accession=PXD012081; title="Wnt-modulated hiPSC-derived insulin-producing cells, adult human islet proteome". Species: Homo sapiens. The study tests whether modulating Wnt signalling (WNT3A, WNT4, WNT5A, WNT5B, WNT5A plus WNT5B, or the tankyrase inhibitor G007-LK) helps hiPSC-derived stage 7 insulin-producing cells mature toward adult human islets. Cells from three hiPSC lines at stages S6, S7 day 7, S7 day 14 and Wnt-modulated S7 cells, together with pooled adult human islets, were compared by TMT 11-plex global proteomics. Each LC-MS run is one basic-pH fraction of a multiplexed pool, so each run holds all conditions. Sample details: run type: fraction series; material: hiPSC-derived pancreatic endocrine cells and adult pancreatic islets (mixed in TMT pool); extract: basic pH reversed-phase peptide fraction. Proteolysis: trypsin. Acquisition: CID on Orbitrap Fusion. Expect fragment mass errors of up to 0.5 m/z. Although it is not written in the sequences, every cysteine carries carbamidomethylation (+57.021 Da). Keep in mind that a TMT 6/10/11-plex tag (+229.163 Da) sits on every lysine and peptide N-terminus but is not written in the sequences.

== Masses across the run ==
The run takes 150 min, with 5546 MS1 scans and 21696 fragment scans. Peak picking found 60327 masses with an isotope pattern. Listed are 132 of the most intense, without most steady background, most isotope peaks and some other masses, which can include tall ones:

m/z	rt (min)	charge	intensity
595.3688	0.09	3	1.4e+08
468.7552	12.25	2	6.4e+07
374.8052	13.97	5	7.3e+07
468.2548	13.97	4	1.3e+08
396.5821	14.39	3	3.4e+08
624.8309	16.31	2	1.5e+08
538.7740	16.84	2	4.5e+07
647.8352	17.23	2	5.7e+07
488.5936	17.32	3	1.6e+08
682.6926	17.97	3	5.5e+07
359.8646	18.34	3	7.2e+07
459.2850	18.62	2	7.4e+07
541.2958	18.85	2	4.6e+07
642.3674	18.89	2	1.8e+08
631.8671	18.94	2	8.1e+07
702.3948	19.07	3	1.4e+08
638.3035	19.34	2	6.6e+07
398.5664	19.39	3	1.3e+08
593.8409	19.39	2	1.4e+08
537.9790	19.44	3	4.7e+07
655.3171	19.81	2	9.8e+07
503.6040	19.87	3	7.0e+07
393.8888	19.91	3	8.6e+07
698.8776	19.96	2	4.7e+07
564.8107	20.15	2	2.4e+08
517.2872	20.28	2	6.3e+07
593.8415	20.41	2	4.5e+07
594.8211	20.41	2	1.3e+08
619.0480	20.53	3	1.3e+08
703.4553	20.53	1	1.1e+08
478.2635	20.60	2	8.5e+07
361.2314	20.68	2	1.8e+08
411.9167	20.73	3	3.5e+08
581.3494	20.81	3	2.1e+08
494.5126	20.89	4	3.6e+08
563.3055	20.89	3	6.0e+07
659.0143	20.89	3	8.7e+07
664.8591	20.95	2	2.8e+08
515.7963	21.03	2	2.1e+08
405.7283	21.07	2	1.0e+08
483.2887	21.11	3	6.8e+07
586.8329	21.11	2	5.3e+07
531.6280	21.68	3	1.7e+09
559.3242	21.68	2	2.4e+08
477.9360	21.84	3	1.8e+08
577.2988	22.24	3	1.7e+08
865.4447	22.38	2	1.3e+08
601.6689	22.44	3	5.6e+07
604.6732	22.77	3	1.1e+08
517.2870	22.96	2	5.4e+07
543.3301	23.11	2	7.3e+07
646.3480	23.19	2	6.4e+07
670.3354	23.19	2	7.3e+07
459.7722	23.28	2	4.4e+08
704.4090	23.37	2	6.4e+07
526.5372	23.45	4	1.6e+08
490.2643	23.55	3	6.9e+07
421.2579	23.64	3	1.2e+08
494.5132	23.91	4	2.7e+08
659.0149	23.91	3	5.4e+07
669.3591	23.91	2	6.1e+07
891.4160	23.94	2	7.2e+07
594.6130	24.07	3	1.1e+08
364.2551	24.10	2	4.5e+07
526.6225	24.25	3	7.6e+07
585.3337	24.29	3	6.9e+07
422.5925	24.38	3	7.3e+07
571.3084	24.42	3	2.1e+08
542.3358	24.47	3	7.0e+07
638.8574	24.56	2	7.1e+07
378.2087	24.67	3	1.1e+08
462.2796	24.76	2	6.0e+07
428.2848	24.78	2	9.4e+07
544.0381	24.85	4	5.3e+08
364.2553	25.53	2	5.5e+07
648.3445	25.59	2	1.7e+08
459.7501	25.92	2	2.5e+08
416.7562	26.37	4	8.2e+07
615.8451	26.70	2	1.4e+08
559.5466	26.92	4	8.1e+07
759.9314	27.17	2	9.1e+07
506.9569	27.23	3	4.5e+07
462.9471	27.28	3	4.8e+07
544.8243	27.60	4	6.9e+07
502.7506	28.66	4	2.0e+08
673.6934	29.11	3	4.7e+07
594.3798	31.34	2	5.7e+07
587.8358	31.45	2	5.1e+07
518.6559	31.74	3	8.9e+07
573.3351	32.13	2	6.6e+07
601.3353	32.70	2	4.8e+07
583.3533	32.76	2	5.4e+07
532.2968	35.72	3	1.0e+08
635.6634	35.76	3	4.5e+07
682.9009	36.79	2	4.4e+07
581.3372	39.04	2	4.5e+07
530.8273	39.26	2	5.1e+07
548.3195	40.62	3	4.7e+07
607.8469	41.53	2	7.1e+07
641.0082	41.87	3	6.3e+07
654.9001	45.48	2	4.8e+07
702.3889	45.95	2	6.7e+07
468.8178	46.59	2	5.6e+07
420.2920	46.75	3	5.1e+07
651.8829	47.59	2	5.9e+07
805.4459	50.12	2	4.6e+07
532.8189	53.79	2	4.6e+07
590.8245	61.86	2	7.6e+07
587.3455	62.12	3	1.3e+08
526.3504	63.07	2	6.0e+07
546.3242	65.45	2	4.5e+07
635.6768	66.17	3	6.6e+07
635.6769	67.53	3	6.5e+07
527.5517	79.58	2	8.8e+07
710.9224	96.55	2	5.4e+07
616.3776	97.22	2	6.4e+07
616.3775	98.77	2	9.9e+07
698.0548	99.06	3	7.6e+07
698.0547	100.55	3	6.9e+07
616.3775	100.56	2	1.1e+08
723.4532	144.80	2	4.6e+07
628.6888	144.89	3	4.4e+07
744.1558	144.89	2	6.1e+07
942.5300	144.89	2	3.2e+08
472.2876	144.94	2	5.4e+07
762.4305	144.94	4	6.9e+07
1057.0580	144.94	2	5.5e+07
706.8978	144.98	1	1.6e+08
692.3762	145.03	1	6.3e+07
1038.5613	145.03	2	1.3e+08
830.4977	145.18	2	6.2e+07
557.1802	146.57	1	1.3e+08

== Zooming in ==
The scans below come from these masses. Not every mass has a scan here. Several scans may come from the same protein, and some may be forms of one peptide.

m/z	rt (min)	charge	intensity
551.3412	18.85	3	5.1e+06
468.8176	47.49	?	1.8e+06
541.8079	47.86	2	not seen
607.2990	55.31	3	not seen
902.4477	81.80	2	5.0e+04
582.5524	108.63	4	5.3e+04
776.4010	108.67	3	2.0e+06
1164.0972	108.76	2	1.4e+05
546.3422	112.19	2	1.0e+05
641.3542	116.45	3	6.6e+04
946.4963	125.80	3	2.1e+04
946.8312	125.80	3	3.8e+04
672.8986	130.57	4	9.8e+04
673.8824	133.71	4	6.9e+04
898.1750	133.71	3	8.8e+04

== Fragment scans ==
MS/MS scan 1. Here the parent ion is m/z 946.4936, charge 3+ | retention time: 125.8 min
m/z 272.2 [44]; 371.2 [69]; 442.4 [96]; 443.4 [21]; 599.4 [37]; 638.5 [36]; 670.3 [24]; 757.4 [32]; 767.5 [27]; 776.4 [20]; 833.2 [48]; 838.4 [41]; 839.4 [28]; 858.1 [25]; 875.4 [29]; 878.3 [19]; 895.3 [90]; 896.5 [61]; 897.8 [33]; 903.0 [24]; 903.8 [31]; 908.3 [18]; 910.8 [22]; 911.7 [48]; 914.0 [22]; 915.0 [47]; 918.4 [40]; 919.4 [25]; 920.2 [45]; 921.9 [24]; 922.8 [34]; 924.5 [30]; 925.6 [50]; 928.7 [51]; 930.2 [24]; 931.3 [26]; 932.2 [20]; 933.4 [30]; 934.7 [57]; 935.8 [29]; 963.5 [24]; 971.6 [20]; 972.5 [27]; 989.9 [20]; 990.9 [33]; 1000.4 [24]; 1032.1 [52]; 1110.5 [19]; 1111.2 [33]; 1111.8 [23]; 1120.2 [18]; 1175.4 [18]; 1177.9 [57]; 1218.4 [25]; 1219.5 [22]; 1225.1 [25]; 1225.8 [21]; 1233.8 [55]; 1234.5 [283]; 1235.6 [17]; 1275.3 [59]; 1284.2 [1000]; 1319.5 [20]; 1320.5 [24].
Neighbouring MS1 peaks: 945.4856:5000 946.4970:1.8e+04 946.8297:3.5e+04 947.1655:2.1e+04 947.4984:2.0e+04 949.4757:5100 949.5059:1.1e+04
Fragment annotation:
272.2: y2 +PR
371.2: y3 +V
599.4: y5 +DL
757.4: y7 +SA
442.4: b2 +IV
638.5: b4 +PV
767.5: b5 +E
1234.5: b23++
443.4: b2 iso1
Matches:
- IVPVEAGPPETGATNSETTSADLVPR, 0.99
Source protein: Zinc finger protein ZFAT (ZFAT, Q9P243)

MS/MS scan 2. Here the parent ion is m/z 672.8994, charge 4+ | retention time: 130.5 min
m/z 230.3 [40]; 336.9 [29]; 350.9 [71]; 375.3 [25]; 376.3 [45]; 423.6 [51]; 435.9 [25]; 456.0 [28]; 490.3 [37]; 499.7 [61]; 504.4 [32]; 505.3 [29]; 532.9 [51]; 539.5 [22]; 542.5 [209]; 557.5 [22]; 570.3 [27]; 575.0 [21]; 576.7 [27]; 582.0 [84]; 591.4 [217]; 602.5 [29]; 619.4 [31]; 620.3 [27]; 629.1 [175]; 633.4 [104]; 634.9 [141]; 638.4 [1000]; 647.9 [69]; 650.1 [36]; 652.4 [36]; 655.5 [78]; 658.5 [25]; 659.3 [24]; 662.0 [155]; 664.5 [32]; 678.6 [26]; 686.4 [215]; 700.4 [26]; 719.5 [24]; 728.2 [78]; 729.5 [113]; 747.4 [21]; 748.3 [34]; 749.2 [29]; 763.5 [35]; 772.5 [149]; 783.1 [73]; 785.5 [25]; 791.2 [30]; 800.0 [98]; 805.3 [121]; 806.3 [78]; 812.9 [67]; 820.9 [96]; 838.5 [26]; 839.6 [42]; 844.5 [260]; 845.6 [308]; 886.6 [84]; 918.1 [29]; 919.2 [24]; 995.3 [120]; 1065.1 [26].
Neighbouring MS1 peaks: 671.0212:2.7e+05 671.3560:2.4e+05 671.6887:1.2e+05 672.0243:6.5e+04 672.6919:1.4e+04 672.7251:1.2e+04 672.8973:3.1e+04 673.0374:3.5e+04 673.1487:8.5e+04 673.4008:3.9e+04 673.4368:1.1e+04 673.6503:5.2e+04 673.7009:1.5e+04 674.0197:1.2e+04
Fragment annotation:
375.3: y3 +TVR
504.4: y4 +E
633.4: y5 +E
748.3: y6 +D
805.3: y7 +G
995.3: y15++
700.4: b2 +LK
634.9: b5++ +PIK
542.5: b8+++ +PMQ
591.4: b9+++ +F
629.1: b10+++ +L
686.4: b12+++ +GD
729.5: b13+++ +E
772.5: b14+++ +E
806.3: y7 iso1
Matches:
- LKPIKPMQFLGDEETVR, 0.99
Source protein: Phosphoglycerate mutase 1 (PGAM1, P18669)

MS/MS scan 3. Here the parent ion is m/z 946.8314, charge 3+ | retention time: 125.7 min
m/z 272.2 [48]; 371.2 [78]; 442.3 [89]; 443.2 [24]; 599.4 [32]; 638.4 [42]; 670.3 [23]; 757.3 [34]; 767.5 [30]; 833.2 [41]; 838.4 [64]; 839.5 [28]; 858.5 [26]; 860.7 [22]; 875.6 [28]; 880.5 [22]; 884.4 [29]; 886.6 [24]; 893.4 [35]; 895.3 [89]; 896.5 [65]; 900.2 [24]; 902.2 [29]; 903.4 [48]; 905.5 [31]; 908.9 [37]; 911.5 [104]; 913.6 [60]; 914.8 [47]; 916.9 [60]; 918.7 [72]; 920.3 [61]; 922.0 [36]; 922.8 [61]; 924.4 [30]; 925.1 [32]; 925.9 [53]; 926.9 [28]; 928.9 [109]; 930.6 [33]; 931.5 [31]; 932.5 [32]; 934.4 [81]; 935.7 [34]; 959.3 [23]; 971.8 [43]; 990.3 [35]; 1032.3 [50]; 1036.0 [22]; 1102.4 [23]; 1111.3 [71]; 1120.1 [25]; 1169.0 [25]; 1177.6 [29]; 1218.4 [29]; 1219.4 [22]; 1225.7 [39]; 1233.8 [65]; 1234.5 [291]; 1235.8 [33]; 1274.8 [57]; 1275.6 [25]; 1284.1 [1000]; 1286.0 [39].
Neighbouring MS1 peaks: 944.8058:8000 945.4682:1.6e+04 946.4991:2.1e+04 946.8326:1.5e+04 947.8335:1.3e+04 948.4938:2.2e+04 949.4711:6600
Fragment annotation:
272.2: y2 +PR
371.2: y3 +V
599.4: y5 +DL
858.5: y8 +TSA
1036.0: y21++
442.3: b2 +IV
638.4: b4 +PV
767.5: b5 +E
895.3: b7 +AG
1120.1: b21++
1177.6: b22++ +D
1234.5: b23++ +L
1284.1: b24++ +V
443.2: b2 iso1
896.5: b7 iso1
Matches:
- IVPVEAGPPETGATNSETTSADLVPR as its M+1 isotope, 0.90
Source protein: Zinc finger protein ZFAT (ZFAT, Q9P243)

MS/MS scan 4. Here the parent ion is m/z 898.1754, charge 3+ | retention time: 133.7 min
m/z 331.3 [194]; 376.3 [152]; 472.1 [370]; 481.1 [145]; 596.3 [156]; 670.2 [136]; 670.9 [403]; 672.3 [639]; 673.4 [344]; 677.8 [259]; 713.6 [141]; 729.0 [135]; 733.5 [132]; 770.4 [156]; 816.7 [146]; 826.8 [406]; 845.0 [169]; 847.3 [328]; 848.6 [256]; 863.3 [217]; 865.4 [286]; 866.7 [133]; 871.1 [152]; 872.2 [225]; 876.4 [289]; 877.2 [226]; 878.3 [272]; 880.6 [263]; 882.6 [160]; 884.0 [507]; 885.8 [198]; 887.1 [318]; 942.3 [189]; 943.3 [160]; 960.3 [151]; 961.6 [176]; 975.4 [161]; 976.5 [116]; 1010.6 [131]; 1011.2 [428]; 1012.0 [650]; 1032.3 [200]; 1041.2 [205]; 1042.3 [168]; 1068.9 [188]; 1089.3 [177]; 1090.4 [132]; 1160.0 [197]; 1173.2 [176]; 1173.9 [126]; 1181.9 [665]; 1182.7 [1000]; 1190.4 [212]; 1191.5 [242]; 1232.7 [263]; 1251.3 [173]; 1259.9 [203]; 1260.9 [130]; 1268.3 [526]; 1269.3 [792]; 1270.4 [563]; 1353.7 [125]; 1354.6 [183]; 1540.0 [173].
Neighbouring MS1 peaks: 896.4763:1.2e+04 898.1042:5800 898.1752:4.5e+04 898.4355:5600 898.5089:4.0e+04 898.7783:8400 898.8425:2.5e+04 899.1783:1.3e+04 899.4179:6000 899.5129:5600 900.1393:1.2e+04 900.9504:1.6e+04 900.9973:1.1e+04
Fragment annotation:
376.3: y1 +K
733.5: y2 +K
847.3: y3 +N
960.3: y4 +I
1190.4: y6 +TE
1353.7: y7 +Y
770.4: y9++ +NA
826.8: y10++ +I
876.4: y11++ +V
975.4: y13++ +QA
1011.2: y14++ +A
1068.9: y15++ +D
1181.9: y17++ +PE
672.3: b4
871.1: b6 +AQ
942.3: b7 +A
1041.2: b8 +V
1268.3: b10 +IN
670.2: b11++ +A
866.7: b14++ +YTE
673.4: b4 iso1
1042.3: b8 iso1
Matches:
- TPEDAQAVINAYTEINKK, 0.99
Source protein: La-related protein 7 (LARP7, Q4G0J3)

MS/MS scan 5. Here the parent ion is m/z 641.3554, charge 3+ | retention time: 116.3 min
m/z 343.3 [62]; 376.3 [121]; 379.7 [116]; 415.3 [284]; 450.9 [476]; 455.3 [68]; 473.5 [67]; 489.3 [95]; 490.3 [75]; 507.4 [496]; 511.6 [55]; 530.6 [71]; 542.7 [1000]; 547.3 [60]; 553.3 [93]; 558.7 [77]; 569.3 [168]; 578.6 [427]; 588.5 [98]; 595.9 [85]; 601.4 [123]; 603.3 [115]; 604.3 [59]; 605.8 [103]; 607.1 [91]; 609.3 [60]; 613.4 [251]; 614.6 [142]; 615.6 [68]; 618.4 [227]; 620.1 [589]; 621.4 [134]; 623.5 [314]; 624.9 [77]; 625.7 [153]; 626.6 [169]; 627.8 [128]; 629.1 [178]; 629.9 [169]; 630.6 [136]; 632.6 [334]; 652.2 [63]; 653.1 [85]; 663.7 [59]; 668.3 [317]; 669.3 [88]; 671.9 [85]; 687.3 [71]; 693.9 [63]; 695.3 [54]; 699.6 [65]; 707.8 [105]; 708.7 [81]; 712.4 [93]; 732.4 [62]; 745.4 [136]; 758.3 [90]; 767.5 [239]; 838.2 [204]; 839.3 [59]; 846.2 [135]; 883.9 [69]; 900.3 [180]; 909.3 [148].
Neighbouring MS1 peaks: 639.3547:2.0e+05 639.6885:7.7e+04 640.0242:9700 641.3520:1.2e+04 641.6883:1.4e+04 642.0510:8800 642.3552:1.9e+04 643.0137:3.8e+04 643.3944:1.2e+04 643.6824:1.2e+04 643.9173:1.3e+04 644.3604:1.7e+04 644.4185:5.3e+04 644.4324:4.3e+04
Fragment annotation:
553.3: y5
668.3: y6 +N(+0.98)
909.3: y9 +AAV
455.3: y9++
547.3: y11++ +AI
618.4: y13++ +AA
687.3: b4
900.3: b7 +AAA
507.4: b8++ +I
542.7: b9++ +A
578.6: b10++ +A
846.2: b15++
569.3: b10-H2O++
669.3: y6 iso1
Matches:
- CPSIAAAIAAVN(+0.98)ALHGR, 0.95
Source protein: RNA-binding protein 39 (RBM39, Q14498)

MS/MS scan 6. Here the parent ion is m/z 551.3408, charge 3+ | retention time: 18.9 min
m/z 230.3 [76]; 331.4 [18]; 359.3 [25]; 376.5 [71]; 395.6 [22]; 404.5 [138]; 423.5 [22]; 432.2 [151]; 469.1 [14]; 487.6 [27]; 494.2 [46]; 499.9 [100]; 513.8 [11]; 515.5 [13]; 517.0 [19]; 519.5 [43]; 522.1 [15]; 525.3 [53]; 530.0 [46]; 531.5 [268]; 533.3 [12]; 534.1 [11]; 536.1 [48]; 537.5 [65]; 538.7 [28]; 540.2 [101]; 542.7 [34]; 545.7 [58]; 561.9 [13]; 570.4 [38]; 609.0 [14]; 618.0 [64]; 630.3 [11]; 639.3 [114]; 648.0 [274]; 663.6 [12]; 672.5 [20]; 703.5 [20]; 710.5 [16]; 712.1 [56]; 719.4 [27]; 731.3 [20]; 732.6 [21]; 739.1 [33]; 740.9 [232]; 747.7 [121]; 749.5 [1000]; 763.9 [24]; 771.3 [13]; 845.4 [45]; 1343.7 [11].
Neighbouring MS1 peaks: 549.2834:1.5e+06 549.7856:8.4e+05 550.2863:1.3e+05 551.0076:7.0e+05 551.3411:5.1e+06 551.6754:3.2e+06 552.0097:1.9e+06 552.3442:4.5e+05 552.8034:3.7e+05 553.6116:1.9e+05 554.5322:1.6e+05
Fragment annotation:
404.5: y4++
432.2: y6+++ +KE
845.4: b3 +EKE
423.5: b3++
487.6: b4++ +Q
639.3: b6++ +FR
545.7: parent-H2O+++
Matches:
- EKEQFRK, 0.90
Source protein: Heterogeneous nuclear ribonucleoproteins A2/B1 (HNRNPA2B1, P22626)

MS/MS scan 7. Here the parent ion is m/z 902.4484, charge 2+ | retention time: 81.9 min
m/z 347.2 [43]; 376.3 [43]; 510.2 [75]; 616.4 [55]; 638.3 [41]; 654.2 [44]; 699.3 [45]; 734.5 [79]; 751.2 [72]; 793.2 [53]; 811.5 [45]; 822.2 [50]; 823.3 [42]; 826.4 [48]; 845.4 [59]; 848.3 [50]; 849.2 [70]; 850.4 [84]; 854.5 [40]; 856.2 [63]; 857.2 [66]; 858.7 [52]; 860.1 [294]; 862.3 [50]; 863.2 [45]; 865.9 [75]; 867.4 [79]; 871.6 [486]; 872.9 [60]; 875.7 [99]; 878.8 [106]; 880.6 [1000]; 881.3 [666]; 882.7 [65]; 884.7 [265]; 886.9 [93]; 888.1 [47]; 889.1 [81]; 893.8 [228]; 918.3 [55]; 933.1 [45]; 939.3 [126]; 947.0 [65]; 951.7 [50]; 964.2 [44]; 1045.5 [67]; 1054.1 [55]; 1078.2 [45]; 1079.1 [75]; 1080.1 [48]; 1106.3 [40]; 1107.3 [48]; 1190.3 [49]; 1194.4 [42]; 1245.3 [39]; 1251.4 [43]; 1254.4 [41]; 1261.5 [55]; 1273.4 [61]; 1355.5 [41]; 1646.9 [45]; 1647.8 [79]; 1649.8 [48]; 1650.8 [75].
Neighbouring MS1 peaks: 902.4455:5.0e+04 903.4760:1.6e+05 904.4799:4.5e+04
Fragment annotation:
638.3: b4
880.6: b6-H2O
893.8: parent-H2O++
Matches:
- GYTSIFNMETQQR, 0.60
Source protein: Striatin (STRN, O43815), if the peptide is right

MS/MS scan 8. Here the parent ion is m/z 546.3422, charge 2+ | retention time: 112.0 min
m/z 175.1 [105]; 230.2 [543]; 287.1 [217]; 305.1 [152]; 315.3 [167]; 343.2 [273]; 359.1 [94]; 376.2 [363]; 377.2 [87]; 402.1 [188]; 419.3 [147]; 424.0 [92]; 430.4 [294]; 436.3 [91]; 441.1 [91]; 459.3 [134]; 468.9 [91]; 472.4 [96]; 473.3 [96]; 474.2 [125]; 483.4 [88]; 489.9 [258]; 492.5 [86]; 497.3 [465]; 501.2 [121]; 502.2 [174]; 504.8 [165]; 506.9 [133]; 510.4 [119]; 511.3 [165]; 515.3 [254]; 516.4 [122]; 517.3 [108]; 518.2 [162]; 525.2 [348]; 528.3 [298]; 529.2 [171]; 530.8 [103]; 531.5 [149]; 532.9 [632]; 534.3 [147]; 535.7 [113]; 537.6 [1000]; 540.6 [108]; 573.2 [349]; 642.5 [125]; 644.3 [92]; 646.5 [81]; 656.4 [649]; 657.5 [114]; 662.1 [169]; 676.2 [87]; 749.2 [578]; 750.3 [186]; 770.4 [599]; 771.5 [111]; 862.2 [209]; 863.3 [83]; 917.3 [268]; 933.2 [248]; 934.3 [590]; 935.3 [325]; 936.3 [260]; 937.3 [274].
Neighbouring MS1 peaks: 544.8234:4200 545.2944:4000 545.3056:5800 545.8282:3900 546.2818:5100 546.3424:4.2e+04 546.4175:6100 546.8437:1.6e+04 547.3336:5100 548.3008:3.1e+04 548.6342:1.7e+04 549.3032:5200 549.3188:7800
Fragment annotation:
175.1: y1 +R
436.3: y3 +NF
749.2: y6 +SLI
343.2: b1 +L
430.4: b2 +S
656.4: b4 +LI
770.4: b5 +N
305.1: y2-NH3
525.2: b3-H2O
315.3: a1
402.1: a2
515.3: a3
537.6: parent-H2O++
657.5: b4 iso1
750.3: y6 iso1
771.5: b5 iso1
Matches:
- LSLINFR, 0.90
Source protein: Nucleolar pre-ribosomal-associated protein 1 (URB1, O60287)

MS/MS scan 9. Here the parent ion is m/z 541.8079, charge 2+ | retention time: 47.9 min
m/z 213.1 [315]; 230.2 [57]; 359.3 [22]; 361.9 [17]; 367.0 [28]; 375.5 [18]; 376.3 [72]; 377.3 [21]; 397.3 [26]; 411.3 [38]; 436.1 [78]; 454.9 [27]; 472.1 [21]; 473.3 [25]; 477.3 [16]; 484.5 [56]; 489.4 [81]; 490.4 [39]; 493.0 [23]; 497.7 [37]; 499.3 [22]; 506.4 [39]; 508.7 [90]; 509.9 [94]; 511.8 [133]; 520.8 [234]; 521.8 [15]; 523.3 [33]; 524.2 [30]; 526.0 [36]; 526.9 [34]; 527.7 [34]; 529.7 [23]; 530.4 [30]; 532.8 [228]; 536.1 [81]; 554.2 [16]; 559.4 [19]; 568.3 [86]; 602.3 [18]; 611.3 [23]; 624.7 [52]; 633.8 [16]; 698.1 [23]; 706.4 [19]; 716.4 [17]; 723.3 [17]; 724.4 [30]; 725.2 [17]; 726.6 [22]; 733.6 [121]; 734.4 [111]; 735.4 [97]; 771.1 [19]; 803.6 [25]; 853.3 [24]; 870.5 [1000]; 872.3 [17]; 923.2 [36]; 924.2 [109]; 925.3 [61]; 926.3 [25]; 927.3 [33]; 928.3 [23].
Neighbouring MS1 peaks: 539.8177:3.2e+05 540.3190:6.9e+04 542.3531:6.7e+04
Fragment annotation: no ion series assigned
Matches: unknown

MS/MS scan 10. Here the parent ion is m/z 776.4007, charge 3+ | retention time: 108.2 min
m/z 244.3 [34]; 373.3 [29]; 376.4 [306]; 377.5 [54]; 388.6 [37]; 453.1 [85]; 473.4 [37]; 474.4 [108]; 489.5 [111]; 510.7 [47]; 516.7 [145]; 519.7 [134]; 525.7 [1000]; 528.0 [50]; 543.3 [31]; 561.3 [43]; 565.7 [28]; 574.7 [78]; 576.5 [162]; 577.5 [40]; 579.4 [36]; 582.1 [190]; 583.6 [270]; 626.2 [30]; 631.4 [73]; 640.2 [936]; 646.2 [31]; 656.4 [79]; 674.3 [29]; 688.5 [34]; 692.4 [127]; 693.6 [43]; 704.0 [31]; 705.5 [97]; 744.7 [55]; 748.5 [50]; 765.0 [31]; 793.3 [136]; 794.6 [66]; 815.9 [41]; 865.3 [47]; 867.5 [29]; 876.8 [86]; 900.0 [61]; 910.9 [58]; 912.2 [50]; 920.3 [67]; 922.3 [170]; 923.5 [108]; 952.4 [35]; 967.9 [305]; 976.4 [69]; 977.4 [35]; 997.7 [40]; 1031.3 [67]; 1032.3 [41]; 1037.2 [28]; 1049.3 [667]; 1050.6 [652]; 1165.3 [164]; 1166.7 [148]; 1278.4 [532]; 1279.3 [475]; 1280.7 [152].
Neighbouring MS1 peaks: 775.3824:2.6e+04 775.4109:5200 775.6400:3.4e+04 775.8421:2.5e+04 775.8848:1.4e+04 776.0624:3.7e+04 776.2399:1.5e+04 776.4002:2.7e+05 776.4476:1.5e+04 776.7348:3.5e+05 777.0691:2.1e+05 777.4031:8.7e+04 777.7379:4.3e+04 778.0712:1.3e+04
Fragment annotation:
376.4: y1 +K
489.5: y2 +L
576.5: y3 +S
705.5: y4 +E
865.3: y5 +C
952.4: y6 +S
1049.3: y7 +P
525.7: y7++
582.1: y8++ +L
967.9: y15++
579.4: b3 +YAD
692.4: b4 +L
793.3: b5 +T
922.3: b6 +E
583.6: b8++ +DQ
1278.4: b9 +L
640.2: b9++
876.8: b13++
976.4: b15++ +SL
561.3: b3-H2O
674.3: b4-H2O
867.5: b13-H2O++
910.9: b14-H2O++
377.5: y1 iso1
577.5: y3 iso1
693.6: b4 iso1
1279.3: b9 iso1
Matches:
- YADLTEDQLPSCESLK, 0.99
Source protein: Phosphoglycerate mutase 1 (PGAM1, P18669)

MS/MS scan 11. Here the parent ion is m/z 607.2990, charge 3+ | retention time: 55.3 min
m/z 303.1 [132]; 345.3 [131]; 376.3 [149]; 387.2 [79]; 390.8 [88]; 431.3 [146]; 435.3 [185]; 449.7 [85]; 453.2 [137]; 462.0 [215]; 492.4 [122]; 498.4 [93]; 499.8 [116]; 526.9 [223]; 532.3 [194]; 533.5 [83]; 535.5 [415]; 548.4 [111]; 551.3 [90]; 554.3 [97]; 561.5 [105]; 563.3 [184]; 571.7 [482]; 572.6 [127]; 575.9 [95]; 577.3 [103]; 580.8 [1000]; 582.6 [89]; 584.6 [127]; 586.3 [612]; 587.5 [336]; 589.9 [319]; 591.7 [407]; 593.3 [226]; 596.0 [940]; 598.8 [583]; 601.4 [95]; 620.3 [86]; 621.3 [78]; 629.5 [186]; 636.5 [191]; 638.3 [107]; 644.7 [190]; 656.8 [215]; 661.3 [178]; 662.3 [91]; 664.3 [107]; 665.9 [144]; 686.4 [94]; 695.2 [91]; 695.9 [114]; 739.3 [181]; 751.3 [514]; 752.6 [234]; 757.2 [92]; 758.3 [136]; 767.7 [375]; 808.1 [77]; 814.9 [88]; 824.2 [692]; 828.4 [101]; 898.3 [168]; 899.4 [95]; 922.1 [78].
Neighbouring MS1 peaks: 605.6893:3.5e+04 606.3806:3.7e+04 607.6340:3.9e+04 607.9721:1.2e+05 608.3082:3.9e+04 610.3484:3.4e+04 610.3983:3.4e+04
Fragment annotation:
303.1: y2 +QR
431.3: y3 +Q
532.3: y4 +T
661.3: y5 +E
808.1: y6 +M(+15.99)
462.0: y7++ +N
535.5: y8++ +F
591.7: y9++ +I
767.7: y12++ +YTS
551.3: b3 +GYT
638.3: b4 +S
751.3: b5 +I
449.7: b6++ +F
580.8: b8++ +NM(+15.99)
644.7: b9++ +E
695.2: b10++ +T
620.3: b4-H2O
601.4: parent-H2O+++
533.5: y4 iso1
662.3: y5 iso1
Matches:
- GYTSIFNM(+15.99)ETQQR, 0.99
Source protein: Striatin (STRN, O43815)

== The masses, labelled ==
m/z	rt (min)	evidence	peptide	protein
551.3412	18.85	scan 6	EKEQFRK	HNRNPA2B1
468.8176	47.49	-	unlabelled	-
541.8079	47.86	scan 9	unlabelled	-
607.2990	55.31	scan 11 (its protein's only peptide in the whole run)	GYTSIFNM(+15.99)ETQQR	STRN (rests on one peptide)
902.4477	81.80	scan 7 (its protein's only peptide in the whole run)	GYTSIFNMETQQR (uncertain)	STRN, if the peptide is right (rests on one peptide)
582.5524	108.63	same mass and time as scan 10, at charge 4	YADLTEDQLPSCESLK	PGAM1
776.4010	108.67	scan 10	YADLTEDQLPSCESLK	PGAM1
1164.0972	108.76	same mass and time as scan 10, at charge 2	YADLTEDQLPSCESLK	PGAM1
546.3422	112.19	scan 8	LSLINFR	URB1
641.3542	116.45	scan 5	CPSIAAAIAAVN(+0.98)ALHGR	RBM39
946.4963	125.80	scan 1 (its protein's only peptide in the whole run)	IVPVEAGPPETGATNSETTSADLVPR	ZFAT (rests on one peptide)
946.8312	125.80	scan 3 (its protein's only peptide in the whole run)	IVPVEAGPPETGATNSETTSADLVPR as its M+1 isotope	ZFAT (rests on one peptide)
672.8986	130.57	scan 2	LKPIKPMQFLGDEETVR	PGAM1
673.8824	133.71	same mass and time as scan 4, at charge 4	TPEDAQAVINAYTEINKK	LARP7
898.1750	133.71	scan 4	TPEDAQAVINAYTEINKK	LARP7

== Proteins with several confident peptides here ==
- Scans 2 and 10: 2 peptides of Phosphoglycerate mutase 1 (PGAM1, P18669). These scans cover residues 142-157 and 224-240 of its 254 residues.